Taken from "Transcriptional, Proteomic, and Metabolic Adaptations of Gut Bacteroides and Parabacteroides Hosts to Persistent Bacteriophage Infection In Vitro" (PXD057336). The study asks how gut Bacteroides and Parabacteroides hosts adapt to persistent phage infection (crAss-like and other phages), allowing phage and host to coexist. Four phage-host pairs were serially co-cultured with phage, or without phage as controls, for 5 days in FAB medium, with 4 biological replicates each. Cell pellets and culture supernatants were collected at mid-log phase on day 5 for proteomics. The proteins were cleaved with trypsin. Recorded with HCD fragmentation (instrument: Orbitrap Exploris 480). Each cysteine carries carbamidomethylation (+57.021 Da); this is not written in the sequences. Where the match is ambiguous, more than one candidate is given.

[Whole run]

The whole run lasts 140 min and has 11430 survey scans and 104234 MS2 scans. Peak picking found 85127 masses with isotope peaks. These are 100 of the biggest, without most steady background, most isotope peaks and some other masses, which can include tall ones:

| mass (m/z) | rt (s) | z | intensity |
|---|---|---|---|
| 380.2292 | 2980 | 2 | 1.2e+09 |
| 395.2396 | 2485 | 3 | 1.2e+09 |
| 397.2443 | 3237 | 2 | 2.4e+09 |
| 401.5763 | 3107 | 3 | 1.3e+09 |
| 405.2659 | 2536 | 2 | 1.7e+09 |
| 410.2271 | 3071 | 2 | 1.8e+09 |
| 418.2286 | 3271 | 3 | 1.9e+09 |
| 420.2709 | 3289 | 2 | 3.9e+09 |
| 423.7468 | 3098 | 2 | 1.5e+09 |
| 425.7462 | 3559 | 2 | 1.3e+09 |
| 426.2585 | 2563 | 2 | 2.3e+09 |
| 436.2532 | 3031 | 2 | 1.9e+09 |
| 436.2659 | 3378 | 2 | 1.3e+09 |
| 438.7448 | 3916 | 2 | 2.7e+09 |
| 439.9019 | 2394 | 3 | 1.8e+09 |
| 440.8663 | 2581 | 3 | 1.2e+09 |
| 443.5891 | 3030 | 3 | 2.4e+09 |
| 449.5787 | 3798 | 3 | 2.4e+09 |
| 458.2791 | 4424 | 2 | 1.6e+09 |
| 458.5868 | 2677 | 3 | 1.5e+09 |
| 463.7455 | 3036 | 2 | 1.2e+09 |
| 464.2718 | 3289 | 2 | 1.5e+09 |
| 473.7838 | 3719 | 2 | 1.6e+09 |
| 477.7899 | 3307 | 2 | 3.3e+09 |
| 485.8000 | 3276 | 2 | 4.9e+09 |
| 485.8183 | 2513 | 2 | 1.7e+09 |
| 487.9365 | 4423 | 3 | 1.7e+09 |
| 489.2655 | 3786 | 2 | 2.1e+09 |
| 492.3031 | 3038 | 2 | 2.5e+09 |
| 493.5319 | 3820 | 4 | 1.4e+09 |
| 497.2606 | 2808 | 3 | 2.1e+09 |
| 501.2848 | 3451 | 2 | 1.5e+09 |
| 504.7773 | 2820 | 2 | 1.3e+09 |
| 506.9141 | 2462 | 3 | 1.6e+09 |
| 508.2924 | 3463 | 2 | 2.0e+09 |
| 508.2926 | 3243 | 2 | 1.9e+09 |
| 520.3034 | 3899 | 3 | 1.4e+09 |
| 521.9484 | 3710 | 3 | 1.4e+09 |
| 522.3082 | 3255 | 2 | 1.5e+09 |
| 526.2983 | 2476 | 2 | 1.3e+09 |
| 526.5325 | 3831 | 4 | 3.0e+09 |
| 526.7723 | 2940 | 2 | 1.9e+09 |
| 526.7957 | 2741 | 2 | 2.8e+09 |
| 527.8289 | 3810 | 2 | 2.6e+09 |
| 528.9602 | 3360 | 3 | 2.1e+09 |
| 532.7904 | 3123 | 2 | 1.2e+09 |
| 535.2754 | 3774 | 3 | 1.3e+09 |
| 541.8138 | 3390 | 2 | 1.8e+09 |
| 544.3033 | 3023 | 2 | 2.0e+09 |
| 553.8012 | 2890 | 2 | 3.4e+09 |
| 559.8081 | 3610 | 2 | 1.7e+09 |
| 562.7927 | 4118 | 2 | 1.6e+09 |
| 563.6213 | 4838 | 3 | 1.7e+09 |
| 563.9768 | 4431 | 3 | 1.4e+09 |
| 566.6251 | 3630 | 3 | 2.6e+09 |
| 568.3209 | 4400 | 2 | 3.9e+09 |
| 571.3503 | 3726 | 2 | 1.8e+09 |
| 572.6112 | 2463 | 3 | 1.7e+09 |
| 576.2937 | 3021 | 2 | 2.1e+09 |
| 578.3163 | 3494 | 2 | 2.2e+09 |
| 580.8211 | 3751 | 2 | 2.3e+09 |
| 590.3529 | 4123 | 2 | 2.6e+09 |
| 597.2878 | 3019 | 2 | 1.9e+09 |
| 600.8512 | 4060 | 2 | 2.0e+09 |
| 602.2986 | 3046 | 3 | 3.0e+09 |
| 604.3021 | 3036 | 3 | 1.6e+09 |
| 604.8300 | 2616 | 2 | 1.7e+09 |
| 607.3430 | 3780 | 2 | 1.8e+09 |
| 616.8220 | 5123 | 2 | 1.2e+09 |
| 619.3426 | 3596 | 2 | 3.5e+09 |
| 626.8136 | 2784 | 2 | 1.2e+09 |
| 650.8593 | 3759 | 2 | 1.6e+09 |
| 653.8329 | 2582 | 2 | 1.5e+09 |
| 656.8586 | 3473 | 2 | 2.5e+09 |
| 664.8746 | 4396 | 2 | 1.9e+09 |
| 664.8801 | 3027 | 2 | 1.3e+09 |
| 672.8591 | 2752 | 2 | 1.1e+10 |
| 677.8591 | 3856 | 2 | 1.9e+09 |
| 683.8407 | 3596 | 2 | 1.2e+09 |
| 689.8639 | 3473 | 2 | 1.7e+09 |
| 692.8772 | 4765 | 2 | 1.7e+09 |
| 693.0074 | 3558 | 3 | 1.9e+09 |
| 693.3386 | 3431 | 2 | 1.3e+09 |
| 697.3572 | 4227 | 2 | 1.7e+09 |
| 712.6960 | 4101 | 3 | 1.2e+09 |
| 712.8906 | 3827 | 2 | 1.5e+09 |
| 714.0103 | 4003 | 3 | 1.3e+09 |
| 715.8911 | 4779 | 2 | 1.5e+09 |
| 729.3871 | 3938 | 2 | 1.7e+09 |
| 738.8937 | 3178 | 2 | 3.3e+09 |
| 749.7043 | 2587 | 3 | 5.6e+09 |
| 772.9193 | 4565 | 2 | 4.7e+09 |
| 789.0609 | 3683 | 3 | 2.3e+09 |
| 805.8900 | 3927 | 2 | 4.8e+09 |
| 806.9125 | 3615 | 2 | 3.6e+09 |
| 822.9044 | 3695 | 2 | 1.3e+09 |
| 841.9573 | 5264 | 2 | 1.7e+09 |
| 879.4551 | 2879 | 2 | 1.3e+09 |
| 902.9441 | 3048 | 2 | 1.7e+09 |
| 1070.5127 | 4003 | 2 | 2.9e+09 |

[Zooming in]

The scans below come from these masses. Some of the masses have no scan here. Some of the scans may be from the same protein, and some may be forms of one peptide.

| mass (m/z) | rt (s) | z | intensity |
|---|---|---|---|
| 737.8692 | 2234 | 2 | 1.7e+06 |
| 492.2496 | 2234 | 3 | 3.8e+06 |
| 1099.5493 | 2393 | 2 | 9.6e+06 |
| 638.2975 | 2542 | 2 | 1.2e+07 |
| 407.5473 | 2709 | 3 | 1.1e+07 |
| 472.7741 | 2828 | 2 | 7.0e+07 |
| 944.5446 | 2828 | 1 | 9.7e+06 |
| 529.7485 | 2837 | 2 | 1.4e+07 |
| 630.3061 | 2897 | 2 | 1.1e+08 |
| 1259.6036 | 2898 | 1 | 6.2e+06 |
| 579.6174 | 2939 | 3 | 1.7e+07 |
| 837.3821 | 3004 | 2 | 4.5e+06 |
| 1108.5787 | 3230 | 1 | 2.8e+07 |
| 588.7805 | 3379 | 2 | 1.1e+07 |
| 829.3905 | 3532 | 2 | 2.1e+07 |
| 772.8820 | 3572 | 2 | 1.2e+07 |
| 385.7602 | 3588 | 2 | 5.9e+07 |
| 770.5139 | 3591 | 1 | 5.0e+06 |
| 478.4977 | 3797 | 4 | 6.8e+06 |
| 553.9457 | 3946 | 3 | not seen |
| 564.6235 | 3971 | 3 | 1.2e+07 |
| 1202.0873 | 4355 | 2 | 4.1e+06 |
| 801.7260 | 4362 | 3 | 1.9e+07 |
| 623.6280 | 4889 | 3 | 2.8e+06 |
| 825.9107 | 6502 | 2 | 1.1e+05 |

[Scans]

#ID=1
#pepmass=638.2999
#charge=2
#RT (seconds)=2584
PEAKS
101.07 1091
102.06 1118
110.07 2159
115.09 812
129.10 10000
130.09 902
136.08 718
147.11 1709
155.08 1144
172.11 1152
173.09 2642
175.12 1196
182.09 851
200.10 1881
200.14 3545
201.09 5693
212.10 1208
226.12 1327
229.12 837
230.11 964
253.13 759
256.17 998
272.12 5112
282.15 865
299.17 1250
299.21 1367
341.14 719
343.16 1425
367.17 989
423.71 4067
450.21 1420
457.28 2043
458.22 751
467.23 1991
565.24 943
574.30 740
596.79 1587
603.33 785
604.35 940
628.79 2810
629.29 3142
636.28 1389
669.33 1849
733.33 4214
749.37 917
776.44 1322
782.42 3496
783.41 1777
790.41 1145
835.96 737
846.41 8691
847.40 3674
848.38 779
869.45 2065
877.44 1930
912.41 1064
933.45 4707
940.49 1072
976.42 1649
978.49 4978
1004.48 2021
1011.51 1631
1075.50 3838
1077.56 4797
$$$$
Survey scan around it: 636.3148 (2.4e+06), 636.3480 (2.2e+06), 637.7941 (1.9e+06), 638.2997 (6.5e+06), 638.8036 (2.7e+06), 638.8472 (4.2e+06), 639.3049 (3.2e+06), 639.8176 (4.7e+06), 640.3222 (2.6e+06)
Peaks accounted for: y1 (175.12), y5 (636.28), y6 (749.37), y7 (846.41), y7++ (423.71), y8 (933.45), y8++ (467.23), y9 (1004.48), b2 (201.09), b3 (272.12), b4 (343.16), y7-CH4SO (782.42), y8-CH4SO (869.45), y8-H2O++ (458.22), y9-CH4SO (940.49), a2 (173.09), int. AAS-H2O (212.10), int. AAS (230.11), imm E (102.06)
Candidate peptides:
- AEAASPLM(+15.99)NEAR [good, 90%]
Probable second peptide in the scan: AKVTSGEFPNVK, charge 2, m/z 638.85; its peaks: y1 (147.11), b2 (200.14), b3 (299.21), y4 (457.28), y5 (604.35), y7 (790.41), y8 (877.44), y9 (978.49), y10 (1077.56)

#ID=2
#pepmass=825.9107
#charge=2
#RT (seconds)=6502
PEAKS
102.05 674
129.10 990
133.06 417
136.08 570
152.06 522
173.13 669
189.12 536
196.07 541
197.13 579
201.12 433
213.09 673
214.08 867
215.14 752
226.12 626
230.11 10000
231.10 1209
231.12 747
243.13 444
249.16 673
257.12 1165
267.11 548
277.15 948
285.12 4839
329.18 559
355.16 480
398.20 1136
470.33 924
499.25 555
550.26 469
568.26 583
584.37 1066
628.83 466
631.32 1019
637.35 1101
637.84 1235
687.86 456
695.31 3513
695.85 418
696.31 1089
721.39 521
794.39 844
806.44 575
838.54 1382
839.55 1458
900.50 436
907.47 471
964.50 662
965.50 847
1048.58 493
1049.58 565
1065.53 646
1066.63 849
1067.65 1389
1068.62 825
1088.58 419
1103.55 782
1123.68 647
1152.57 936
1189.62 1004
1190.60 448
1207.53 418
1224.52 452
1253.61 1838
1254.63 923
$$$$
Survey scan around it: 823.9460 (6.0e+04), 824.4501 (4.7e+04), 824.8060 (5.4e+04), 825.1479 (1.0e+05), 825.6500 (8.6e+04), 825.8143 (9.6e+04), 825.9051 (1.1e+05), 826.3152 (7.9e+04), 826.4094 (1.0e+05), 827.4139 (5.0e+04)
Peaks accounted for: nothing assigned
Candidate peptides: no reliable match

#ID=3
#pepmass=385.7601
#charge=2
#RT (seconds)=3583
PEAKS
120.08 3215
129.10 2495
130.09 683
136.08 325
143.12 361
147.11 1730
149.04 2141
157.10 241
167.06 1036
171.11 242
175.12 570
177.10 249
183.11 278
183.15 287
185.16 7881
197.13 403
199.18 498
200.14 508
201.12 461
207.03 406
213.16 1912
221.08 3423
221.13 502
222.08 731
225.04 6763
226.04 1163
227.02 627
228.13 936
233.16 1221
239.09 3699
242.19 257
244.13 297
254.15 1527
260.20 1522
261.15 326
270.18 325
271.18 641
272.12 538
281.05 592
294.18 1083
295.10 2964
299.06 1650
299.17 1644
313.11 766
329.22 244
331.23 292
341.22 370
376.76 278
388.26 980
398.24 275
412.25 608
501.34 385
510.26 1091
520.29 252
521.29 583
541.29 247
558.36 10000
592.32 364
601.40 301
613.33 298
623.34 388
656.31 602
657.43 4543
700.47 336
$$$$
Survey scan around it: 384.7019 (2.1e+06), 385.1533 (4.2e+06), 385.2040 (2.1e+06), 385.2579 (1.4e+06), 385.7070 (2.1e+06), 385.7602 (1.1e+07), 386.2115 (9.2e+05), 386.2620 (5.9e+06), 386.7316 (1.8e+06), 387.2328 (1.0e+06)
Peaks accounted for: y1 (147.11), y2 (260.20), y3 (331.23), y4 (388.26), y5 (501.34), y6 (558.36), y7 (657.43), y7++ (329.22), b2 (213.16), b3 (270.18), y1-H2O (129.10), y1-NH3 (130.09), a2 (185.16), a3 (242.19), precursor-H2O++ (376.76), int. GLG (228.13), int. GLGA (299.17)
Candidate peptides:
- IVGLGALK [firm, 99%]

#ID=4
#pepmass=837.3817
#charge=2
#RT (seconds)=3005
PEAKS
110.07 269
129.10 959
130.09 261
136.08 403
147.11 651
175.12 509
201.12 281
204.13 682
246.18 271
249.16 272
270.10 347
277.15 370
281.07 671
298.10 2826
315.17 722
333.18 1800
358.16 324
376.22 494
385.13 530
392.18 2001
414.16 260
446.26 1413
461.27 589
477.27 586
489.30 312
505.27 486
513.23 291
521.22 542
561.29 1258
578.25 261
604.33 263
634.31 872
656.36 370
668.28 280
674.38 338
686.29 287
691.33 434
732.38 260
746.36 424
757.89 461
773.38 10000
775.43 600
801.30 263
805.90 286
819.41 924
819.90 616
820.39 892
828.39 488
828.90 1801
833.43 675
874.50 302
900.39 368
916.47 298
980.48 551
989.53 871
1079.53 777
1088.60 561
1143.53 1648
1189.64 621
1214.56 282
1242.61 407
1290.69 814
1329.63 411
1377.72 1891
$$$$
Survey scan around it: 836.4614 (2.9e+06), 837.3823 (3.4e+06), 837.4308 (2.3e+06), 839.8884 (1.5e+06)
Peaks accounted for: y1 (147.11), y4 (376.22), y5 (489.30), y6 (604.33), y7 (732.38), y8 (833.43), y9 (980.48), y10 (1143.53), y11 (1242.61), y12 (1329.63), y1-H2O (129.10), y1-NH3 (130.09), y2-NH3 (201.12), y9-CH4SO (916.47), y10-CH4SO (1079.53), b5-H2O (414.16), b6-H2O (513.23), precursor-H2O++ (828.39), imm Y (136.08)
Candidate peptides:
- ADGTSVYM(+15.99)TQDIGTAK [good, 90%]

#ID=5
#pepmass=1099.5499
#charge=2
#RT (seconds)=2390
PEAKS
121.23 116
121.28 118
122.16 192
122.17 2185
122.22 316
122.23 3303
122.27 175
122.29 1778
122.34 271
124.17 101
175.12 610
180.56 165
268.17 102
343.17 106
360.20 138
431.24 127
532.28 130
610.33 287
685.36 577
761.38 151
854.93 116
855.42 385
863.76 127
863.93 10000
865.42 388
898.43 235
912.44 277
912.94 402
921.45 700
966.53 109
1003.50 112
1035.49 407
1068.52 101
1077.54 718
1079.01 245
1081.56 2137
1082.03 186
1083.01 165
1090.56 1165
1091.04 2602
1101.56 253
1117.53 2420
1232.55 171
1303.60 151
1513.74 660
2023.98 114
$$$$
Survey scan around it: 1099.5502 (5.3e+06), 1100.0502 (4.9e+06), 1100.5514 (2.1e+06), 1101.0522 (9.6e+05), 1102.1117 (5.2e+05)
Peaks accounted for: nothing assigned
Candidate peptides: unknown

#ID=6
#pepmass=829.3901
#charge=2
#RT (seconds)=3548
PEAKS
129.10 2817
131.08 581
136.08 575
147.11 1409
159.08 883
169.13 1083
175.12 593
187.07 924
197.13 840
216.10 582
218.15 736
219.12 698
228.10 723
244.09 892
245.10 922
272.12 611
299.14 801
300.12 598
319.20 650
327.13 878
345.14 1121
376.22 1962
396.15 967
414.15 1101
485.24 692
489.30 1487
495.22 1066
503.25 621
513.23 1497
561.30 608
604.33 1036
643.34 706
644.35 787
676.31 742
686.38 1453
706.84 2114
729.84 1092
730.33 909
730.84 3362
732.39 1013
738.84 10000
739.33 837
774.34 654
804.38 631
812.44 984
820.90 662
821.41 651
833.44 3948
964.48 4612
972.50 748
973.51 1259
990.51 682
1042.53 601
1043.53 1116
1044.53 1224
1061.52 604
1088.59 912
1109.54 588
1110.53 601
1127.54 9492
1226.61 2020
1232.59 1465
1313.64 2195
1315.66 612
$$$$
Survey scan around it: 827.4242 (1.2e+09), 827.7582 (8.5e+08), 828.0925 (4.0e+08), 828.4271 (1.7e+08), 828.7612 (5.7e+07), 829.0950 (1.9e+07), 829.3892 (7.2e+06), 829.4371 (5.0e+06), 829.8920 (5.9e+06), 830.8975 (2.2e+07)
Compared with scan 4, this peptide measures about 15.98 Da lighter. The peaks in common include scan 4's y1, y4, y5, y6, y7 and y8. Moved by the same mass: scan 4's y9 to 964.48, y10 to 1127.54, y11 to 1226.61, y12 to 1313.64.
Peaks accounted for: y1 (147.11), y2 (218.15), y3 (319.20), y4 (376.22), y5 (489.30), y6 (604.33), y7 (732.39), y8 (833.44), y9 (964.48), y10 (1127.54), y11 (1226.61), y12 (1313.64), b2 (187.07), b3 (244.09), b4 (345.14), y1-H2O (129.10), y10-H2O (1109.54), b6-H2O (513.23), a2 (159.08), a3 (216.10), imm Y (136.08)
Candidate peptides:
- ADGTSVYMTQDIGTAK [firm, 99%]

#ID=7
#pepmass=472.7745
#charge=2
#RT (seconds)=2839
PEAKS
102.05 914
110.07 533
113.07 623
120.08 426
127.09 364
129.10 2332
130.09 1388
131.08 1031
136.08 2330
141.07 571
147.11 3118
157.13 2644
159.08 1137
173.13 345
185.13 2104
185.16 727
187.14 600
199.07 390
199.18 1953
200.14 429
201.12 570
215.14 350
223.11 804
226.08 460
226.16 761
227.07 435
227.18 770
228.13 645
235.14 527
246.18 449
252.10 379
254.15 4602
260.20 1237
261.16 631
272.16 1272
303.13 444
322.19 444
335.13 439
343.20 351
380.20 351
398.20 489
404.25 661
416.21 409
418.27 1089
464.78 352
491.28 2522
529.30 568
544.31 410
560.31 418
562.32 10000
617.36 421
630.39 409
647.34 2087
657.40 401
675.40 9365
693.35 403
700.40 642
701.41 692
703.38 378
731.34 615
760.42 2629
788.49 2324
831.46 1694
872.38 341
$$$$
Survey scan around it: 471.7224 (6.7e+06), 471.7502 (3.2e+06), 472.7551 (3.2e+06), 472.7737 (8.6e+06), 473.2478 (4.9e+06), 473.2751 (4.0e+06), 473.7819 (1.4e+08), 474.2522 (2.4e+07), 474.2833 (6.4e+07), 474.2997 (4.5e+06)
Peaks accounted for: y1 (147.11), y5 (560.31), y6 (647.34), y7 (760.42), y8 (831.46), b2 (185.13), y1-H2O (129.10), y1-NH3 (130.09), y2-H2O (200.14), y2-NH3 (201.12), a2 (157.13), int. ALS-H2O (254.15), int. ALS (272.16), imm E (102.05)
Candidate peptides:
- LALSENVAK [firm, 99%]

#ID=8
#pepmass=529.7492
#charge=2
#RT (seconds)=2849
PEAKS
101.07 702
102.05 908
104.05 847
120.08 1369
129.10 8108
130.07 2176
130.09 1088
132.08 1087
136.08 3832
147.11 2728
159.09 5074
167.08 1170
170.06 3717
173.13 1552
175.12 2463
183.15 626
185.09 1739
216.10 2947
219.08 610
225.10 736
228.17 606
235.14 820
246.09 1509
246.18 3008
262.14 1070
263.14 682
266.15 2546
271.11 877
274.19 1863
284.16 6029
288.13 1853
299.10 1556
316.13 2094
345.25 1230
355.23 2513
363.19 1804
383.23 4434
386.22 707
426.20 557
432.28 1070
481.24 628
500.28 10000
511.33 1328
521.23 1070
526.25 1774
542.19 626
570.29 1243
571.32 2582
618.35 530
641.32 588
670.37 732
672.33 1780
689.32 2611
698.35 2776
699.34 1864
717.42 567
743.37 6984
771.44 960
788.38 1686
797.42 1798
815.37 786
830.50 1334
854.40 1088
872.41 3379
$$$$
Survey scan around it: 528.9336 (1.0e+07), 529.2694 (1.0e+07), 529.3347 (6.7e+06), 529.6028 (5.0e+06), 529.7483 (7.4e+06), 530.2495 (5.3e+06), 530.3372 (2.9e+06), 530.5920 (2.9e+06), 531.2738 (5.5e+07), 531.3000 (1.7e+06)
Peaks accounted for: y1 (175.12), y2 (274.19), y4 (500.28), y6 (672.33), y7 (743.37), y8 (872.41), b2 (316.13), y8-H2O (854.40), a2 (288.13), precursor-NH3++ (521.23), imm E (102.05), imm W (159.09)
Candidate peptides:
- WEAGDPEVR [firm, 99%]
Probable second peptide in the scan: KPTDGAAGVVYYTDK, charge 3, m/z 528.93; its peaks: y1 (147.11), y2 (262.14), y3 (363.19), y4 (526.25), b6 (570.29), b7 (641.32), y5 (689.32), b8 (698.35), y6 (788.38), b9 (797.42)

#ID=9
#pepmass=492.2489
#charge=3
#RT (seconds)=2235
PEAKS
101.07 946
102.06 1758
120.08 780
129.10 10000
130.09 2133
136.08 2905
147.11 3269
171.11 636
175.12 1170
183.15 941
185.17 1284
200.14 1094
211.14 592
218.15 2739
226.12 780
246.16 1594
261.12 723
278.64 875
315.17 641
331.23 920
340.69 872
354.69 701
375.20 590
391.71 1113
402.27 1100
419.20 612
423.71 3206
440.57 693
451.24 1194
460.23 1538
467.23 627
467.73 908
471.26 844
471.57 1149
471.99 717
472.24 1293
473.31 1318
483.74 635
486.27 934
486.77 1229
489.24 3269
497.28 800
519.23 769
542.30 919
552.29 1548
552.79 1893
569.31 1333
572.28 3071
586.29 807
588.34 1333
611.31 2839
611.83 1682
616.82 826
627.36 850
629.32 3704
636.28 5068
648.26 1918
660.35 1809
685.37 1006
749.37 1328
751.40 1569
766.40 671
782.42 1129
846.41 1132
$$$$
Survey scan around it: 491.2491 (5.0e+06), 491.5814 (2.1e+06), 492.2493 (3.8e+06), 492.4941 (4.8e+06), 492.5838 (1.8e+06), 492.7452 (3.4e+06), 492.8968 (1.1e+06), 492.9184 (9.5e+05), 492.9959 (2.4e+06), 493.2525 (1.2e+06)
Against scan 1, this peptide measures about 199.14 Da heavier. Recurring here: scan 1's y1, y5, y6, y7, y7++ and y8++. Shifted by that mass: that scan's b3 to 471.26 (b5 here), b4 to 542.30 (b6 here).
Peaks accounted for: y1 (175.12), y2 (246.16), y3 (375.20), y4 (489.24), y5 (636.28), y6 (749.37), y7 (846.41), y7++ (423.71), y8++ (467.23), b2 (200.14), b5 (471.26), b6 (542.30), b7 (629.32), b7++ (315.17), y5-CH4SO (572.28), y6-CH4SO (685.37), y7-CH4SO (782.42), y7-CH4SO++ (391.71), b7-H2O (611.31), b8-H2O++ (354.69), imm E (102.06)
Candidate peptides:
- AKAEAASPLM(+15.99)NEAR [firm, 99%]
Probable second peptide in the scan: M(+15.99)EKNEPTQNKYDAALAK, charge 4, m/z 492.49; its peaks: y1 (147.11), y2 (218.15), y3 (331.23), y4 (402.27), y5 (473.31), b4 (519.23), b5 (648.26), y7 (751.40)

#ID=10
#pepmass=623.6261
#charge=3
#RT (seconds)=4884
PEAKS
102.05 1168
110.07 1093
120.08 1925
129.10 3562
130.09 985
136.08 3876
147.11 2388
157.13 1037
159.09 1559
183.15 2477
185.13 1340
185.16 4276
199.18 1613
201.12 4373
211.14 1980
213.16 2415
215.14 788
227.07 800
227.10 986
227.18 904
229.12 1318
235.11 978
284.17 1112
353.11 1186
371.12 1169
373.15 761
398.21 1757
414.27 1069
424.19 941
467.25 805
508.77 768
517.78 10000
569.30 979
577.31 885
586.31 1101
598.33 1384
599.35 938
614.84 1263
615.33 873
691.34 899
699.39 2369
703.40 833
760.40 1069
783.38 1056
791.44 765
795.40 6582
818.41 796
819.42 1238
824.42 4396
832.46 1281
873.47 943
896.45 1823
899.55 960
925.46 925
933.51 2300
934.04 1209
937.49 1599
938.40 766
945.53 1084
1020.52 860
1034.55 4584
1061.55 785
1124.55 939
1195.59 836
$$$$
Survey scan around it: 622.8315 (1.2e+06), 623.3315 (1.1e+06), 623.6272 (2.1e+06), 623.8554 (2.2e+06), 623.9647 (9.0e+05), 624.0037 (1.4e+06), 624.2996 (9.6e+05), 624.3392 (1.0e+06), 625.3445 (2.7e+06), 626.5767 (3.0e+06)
Peaks accounted for: y1 (147.11), y2 (284.17), y5 (569.30), y7 (795.40), y7++ (398.21), y8 (896.45), y10 (1124.55), y11 (1195.59), y12++ (691.34), y1-H2O (129.10), y1-NH3 (130.09), b2-H2O (227.07), b4-H2O (371.12), a1 (102.05), imm H (110.07), imm W (159.09)
Candidate peptides:
- EDGSVWADLTPEGLDHK [firm, 99%]

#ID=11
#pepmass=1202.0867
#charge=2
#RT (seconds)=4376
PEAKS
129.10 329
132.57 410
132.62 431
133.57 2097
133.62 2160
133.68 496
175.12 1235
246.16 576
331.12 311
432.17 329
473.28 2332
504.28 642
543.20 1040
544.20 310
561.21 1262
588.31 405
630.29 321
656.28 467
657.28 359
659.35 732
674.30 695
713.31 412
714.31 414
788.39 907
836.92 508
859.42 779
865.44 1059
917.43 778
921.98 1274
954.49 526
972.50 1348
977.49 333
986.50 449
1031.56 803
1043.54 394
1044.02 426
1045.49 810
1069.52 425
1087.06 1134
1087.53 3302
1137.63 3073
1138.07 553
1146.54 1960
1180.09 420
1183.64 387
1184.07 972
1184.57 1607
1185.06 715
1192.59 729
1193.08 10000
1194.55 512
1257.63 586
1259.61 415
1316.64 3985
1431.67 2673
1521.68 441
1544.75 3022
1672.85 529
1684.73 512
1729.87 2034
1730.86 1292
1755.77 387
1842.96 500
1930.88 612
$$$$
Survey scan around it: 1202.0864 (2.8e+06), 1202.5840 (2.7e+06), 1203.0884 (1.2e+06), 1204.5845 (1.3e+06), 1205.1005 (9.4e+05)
Peaks accounted for: y1 (175.12), y2 (246.16), y4 (473.28), y5 (588.31), y6 (659.35), y7 (788.39), y8 (917.43), y9 (1045.49), y10 (1146.54), y12 (1316.64), y13 (1431.67), y14 (1544.75), y15 (1672.85), y15++ (836.92), y16 (1729.87), y16++ (865.44), y17 (1842.96), y17++ (921.98), y18++ (986.50), b4 (432.17), b5 (561.21), b6 (674.30), b8 (859.42), b9 (972.50), b10 (1087.53), b12 (1257.63), b18 (1930.88), y18-H2O++ (977.49), b5-H2O (543.20), b6-H2O (656.28), b6-NH3 (657.28), b7-H2O (713.31), b9-H2O (954.49), b10-H2O (1069.52), precursor-H2O++ (1193.08), int. SNE (331.12)
Candidate peptides:
- ETSNELGKLDGLTQEEADNIAR [firm, 99%]

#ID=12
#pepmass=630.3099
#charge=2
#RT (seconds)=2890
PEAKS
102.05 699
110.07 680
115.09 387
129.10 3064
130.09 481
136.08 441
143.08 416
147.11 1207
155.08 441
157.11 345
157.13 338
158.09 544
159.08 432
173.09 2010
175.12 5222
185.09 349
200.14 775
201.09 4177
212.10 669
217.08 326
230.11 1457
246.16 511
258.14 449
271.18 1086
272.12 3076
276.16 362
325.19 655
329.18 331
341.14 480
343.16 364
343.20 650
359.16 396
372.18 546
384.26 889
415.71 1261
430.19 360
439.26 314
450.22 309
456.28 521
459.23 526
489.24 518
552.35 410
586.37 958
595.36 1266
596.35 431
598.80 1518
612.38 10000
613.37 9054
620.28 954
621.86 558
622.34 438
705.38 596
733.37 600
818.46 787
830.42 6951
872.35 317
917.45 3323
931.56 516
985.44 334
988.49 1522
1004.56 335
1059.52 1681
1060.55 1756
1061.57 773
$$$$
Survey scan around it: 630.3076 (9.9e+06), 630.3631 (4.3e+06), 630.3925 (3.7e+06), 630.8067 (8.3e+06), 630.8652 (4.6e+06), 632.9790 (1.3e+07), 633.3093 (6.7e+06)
Relative to scan 1, the neutral mass is about 15.98 Da lighter. The peaks in common include that scan's b2, b3, b4 and y1. Shifted by that mass, divided by the ion's charge: scan 1's y6 to 733.37, y7 to 830.42, y7++ to 415.71, y8 to 917.45, y8++ to 459.23.
Peaks accounted for: y1 (175.12), y2 (246.16), y4 (489.24), y5 (620.28), y6 (733.37), y7 (830.42), y7++ (415.71), y8 (917.45), y8++ (459.23), y9 (988.49), y10 (1059.52), b2 (201.09), b3 (272.12), b4 (343.16), b5 (430.19), y1-H2O (157.11), y1-NH3 (158.09), y8-H2O++ (450.22), a2 (173.09), int. AA-CO (115.09), int. AA (143.08), int. AS (159.08), int. SP (185.09), int. AAS-H2O (212.10), int. AAS (230.11), int. EAAS (359.16), imm E (102.05)
Candidate peptides:
- AEAASPLMNEAR [good, 90%]

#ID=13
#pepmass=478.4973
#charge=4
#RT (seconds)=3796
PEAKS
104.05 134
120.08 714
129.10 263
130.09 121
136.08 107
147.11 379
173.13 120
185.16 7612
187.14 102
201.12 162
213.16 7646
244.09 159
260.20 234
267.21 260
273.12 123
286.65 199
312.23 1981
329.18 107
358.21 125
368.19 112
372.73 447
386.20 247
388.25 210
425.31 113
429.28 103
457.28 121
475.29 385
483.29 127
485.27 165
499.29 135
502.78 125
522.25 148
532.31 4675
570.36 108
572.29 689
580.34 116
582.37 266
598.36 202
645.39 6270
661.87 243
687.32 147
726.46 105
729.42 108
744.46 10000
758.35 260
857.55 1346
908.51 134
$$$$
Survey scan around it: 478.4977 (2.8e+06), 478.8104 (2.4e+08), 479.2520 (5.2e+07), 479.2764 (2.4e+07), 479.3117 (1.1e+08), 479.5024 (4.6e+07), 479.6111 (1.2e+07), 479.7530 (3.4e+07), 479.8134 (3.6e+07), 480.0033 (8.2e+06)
Peaks accounted for: nothing assigned
Candidate peptides: no peptide assigned
Some peaks fit a peptide that may have been co-isolated: VLVLGSGALK, charge 2, m/z 478.81; its peaks: y1 (147.11), b2 (213.16), y2 (260.20), b3 (312.23), y4 (388.25), b4 (425.31), y5 (475.29), y6 (532.31), y7 (645.39), y8 (744.46), y9 (857.55)

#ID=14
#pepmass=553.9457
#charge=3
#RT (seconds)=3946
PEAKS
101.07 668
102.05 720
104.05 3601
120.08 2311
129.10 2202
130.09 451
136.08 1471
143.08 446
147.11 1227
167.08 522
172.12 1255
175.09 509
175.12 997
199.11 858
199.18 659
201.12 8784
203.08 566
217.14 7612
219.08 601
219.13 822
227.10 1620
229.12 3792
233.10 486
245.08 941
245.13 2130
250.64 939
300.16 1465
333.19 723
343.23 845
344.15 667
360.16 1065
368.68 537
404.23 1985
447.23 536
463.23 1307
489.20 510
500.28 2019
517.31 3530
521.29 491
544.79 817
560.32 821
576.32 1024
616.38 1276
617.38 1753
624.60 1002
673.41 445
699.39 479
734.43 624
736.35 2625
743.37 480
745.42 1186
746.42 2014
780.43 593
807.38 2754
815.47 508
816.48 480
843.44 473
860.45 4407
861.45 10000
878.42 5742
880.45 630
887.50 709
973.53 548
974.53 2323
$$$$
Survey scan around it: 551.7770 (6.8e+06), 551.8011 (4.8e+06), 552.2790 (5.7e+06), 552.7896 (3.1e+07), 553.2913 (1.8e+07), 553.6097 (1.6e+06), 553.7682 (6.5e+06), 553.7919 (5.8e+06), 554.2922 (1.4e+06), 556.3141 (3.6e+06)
Peaks accounted for: nothing assigned
Candidate peptides: no confident match

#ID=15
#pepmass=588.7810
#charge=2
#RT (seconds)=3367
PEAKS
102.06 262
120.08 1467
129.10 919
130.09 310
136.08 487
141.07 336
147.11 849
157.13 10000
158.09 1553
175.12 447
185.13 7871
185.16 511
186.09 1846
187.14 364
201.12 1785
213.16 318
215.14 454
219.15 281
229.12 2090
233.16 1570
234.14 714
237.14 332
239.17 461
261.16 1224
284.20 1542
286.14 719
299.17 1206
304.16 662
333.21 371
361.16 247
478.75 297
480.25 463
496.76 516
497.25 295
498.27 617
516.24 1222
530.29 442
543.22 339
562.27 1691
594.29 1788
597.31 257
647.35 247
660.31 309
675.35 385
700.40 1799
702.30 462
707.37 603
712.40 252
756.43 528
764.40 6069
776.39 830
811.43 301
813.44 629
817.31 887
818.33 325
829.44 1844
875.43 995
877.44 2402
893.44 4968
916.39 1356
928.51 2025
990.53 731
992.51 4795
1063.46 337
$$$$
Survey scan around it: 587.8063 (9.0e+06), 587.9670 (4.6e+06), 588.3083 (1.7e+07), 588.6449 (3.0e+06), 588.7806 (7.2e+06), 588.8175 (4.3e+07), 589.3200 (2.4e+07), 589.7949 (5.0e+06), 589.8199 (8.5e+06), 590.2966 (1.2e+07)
Peaks accounted for: y1 (175.12), y2 (304.16), y4 (516.24), y6 (702.30), y9 (1063.46), b2 (261.16), y1-NH3 (158.09), a2 (233.16), imm E (102.06), imm F (120.08)
Candidate peptides:
- IFVDADPDER [good, 90%]
Probable second peptide in the scan: AIVEGINM(+15.99)VSK, charge 2, m/z 588.82; its peaks: y1 (147.11), b2 (185.13), y2 (234.14), b3 (284.20), y3 (333.21), y5 (594.29), y6 (707.37), y7 (764.40), y8 (893.44), y9 (992.51)

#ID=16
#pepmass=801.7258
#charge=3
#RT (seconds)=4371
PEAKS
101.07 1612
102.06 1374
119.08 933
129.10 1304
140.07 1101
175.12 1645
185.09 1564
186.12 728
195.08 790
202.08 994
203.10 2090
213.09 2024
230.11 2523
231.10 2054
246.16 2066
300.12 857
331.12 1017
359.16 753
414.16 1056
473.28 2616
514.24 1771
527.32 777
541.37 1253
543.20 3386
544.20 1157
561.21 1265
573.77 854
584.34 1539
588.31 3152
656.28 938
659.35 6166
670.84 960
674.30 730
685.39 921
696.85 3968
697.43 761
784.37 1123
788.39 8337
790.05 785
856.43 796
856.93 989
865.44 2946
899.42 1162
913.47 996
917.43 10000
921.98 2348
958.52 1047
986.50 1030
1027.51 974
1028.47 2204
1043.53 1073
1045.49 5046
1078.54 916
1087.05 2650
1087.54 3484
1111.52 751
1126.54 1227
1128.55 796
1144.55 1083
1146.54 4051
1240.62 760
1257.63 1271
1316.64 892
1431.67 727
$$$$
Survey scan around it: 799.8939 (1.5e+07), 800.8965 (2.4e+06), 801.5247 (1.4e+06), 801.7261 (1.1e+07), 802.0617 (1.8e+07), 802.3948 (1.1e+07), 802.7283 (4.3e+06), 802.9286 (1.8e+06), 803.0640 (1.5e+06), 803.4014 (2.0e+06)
Same neutral mass as scan 11, in a different charge state and at about the same time. Recurring here: that scan's y8, y9, y10, y12, y13, y16++, y17++ and y18++.
Peaks accounted for: y1 (175.12), y2 (246.16), y4 (473.28), y5 (588.31), y6 (659.35), y7 (788.39), y8 (917.43), y9 (1045.49), y10 (1146.54), y10++ (573.77), y12 (1316.64), y13 (1431.67), y16++ (865.44), y17++ (921.98), y18++ (986.50), y19++ (1043.53), b2 (231.10), b5 (561.21), b6 (674.30), b11 (1144.55), b12 (1257.63), y8-H2O (899.42), y9-NH3 (1028.47), y9-H2O++ (514.24), y16-H2O++ (856.43), y16-NH3++ (856.93), y17-NH3++ (913.47), b2-H2O (213.09), b3-H2O (300.12), b4-H2O (414.16), b5-H2O (543.20), b6-H2O (656.28), b11-H2O (1126.54), b13-H2O++ (670.84), a1 (102.06), a2 (203.10), int. GK (186.12), int. SN (202.08), int. TQ (230.11), int. SNE (331.12), int. TQE (359.16), imm Q (101.07)
Candidate peptides:
- ETSNELGKLDGLTQEEADNIAR [firm, 99%]

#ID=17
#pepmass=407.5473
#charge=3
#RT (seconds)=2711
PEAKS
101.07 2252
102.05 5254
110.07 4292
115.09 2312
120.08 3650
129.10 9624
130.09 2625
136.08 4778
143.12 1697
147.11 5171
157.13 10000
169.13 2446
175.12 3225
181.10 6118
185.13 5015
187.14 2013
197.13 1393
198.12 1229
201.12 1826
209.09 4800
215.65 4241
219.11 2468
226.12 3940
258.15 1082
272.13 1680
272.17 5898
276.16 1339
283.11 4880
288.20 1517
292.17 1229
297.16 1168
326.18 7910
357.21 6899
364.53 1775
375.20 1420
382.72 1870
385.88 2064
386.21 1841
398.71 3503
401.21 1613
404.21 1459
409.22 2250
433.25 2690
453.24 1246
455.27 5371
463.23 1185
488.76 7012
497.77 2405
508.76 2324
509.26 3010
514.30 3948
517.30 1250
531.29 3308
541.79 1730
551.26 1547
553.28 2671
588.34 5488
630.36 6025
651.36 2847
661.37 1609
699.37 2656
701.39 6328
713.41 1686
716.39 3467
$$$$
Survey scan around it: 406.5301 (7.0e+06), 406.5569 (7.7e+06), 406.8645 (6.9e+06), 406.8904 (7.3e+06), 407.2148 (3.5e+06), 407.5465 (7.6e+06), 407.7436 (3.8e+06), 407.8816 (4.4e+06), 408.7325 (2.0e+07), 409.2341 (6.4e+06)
Peaks accounted for: y1 (175.12), y2 (272.17), y3 (401.21), y4 (514.30), y5 (651.36), y5++ (326.18), y6++ (382.72), y7++ (433.25), y8++ (497.77), y9+++ (364.53), y8-H2O++ (488.76), b2-H2O (209.09), a1 (102.05), imm H (110.07)
Candidate peptides:
- EPETIHIEPR [firm, 99%]

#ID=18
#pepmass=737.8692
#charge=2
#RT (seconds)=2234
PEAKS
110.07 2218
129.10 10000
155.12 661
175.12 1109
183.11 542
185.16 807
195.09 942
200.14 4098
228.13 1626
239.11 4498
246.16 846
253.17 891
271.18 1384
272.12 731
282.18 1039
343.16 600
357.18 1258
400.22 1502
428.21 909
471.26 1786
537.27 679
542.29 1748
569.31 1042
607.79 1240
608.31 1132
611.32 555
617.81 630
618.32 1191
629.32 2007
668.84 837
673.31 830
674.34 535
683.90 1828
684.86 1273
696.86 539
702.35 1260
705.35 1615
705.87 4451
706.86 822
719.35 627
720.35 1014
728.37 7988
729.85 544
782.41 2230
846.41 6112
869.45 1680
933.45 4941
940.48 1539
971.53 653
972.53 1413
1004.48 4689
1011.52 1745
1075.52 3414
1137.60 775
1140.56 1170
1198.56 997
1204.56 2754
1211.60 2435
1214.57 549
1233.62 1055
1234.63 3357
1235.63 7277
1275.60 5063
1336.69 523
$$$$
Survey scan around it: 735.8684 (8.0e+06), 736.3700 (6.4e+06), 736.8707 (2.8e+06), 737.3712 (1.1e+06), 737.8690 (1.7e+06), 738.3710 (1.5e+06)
The same neutral mass as scan 9, at another charge and at about the same time. Shared peaks include scan 9's b2, b5, b6, b7, y1, y2 and y7.
Peaks accounted for: y1 (175.12), y2 (246.16), y7 (846.41), y8 (933.45), y9 (1004.48), y10 (1075.52), y11 (1204.56), y12 (1275.60), y13++ (702.35), b2 (200.14), b3 (271.18), b4 (400.22), b5 (471.26), b6 (542.29), b7 (629.32), y7-CH4SO (782.41), y8-CH4SO (869.45), y9-CH4SO (940.48), y10-CH4SO (1011.52), y11-CH4SO (1140.56), y12-CH4SO (1211.60), b2-NH3 (183.11), b3-H2O (253.17), b7-H2O (611.32), precursor-CH4SO++ (705.87), int. AEA (272.12), int. AEAA (343.16)
Candidate peptides:
- AKAEAASPLM(+15.99)NEAR [firm, 99%]

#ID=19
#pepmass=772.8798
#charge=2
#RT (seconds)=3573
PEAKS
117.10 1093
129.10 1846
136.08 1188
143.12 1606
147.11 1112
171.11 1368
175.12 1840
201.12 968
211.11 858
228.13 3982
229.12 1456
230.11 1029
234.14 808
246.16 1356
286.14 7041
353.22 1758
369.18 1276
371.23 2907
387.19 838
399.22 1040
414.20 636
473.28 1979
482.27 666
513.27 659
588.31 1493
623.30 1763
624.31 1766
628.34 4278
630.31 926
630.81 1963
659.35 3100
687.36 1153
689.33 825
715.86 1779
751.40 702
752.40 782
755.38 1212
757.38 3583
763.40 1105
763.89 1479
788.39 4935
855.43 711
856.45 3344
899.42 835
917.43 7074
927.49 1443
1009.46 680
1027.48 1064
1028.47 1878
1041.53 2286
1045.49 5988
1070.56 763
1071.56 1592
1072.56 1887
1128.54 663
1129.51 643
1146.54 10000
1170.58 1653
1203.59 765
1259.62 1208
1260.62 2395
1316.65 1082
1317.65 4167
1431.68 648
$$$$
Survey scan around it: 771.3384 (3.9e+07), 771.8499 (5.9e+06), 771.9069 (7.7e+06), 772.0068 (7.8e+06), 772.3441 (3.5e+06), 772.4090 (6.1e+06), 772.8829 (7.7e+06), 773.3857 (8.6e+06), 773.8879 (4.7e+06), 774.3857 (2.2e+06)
Relative to scan 16, this peptide measures about 858.41 Da lighter. Shared peaks include scan 16's y5, y6, y7, y8, y9, y10, y12 and y13. Shifted by that mass: scan 16's b11 to 286.14 (b3 here), b12 to 399.22 (b4 here).
Peaks accounted for: y1 (175.12), y2 (246.16), y4 (473.28), y5 (588.31), y6 (659.35), y7 (788.39), y8 (917.43), y9 (1045.49), y10 (1146.54), y11 (1259.62), y11++ (630.31), y12 (1316.65), y13 (1431.68), b2 (229.12), b3 (286.14), b4 (399.22), y8-H2O (899.42), y9-H2O (1027.48), y9-NH3 (1028.47), y10-NH3 (1129.51), b2-H2O (211.11), a2 (201.12), a4 (371.23), int. GL-CO (143.12), int. GL (171.11), int. TQ (230.11), int. DGLT (387.19), int. ADNI (414.20)
Candidate peptides:
- LDGLTQEEADNIAR [firm, 99%]
Probable second peptide in the scan: VQFENAVEPEQVR, charge 2, m/z 772.89; its peaks: b2 (228.13), y5 (628.34), b6 (689.33), y6 (757.38), y7 (856.45), y8 (927.49), y9 (1041.53), y10 (1170.58), y11 (1317.65)

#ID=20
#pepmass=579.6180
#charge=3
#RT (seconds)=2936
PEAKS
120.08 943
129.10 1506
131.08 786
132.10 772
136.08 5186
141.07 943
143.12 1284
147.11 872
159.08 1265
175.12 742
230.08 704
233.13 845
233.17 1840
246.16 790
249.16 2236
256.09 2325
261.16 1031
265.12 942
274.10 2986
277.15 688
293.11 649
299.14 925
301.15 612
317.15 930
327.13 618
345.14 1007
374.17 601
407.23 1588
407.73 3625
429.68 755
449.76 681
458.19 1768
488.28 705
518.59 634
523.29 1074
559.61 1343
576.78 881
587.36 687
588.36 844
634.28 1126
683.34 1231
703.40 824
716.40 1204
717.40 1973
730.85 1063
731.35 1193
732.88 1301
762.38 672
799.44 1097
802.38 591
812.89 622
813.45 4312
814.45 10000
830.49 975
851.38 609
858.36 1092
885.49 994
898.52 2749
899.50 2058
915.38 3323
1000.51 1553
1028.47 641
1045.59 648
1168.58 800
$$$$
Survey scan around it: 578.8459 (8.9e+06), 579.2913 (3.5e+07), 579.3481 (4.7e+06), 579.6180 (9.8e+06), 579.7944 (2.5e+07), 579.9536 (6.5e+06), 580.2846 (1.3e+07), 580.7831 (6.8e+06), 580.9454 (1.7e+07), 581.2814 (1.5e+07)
Peaks accounted for: y1 (147.11), y6 (703.40), y10 (1168.58), y12++ (730.85), b2 (277.15), b12++ (731.35), y1-H2O (129.10), a2 (249.16), imm Y (136.08)
Candidate peptides:
- IYYESNTYLEGKEK [good, 90%]
Probable second peptide in the scan: GTDAPEVIEAR, charge 2, m/z 579.29; its peaks: b2 (159.08), y1 (175.12), y2 (246.16), b3 (274.10), b4 (345.14), y4 (488.28), y7 (813.45)

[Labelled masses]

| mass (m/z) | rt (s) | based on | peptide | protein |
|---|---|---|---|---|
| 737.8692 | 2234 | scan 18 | AKAEAASPLM(+15.99)NEAR | argS |
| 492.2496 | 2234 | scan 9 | AKAEAASPLM(+15.99)NEAR | argS |
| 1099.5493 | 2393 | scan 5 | unlabelled | - |
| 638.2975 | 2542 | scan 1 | AEAASPLM(+15.99)NEAR | argS |
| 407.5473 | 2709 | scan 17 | EPETIHIEPR | Uridine kinase (A0A139LRV8) |
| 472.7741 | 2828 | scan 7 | LALSENVAK | argS |
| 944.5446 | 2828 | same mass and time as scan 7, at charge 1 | LALSENVAK | argS |
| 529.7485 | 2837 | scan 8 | WEAGDPEVR | argS |
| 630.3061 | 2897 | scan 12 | AEAASPLMNEAR | argS |
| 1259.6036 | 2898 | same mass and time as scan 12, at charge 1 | AEAASPLMNEAR | argS |
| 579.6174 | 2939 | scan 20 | IYYESNTYLEGKEK | argS |
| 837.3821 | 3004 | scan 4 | ADGTSVYM(+15.99)TQDIGTAK | argS |
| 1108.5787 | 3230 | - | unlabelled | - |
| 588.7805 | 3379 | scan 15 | IFVDADPDER | Uridine kinase (A0A139LRV8) |
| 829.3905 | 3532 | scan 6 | ADGTSVYMTQDIGTAK | argS |
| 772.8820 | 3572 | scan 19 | LDGLTQEEADNIAR | argS |
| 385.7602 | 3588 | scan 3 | IVGLGALK | argS |
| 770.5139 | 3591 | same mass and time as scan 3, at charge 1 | IVGLGALK | argS |
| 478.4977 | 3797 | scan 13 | unlabelled | - |
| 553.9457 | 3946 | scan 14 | unlabelled | - |
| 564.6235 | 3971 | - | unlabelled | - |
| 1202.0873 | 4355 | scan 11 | ETSNELGKLDGLTQEEADNIAR | argS |
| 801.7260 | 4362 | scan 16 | ETSNELGKLDGLTQEEADNIAR | argS |
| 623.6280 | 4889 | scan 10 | EDGSVWADLTPEGLDHK | argS |
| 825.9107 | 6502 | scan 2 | unlabelled | - |

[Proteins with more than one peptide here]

- Scans 1, 3, 4, 6, 7, 8, 9, 10, 11, 12, 16, 18, 19 and 20: 10 peptides of Arginine--tRNA ligase (argS, A0A3E4L2C0, Bacteroides intestinalis). These scans cover residues 230-243, 249-257, 285-298, 312-328, 333-348, 427-456 and 580-588 of its 605 residues.
- Scans 15 and 17: 2 peptides of Uridine kinase (DW712_02455, A0A139LRV8, Bacteroides intestinalis). These scans cover residues 92-101 and 125-134 of its 201 residues.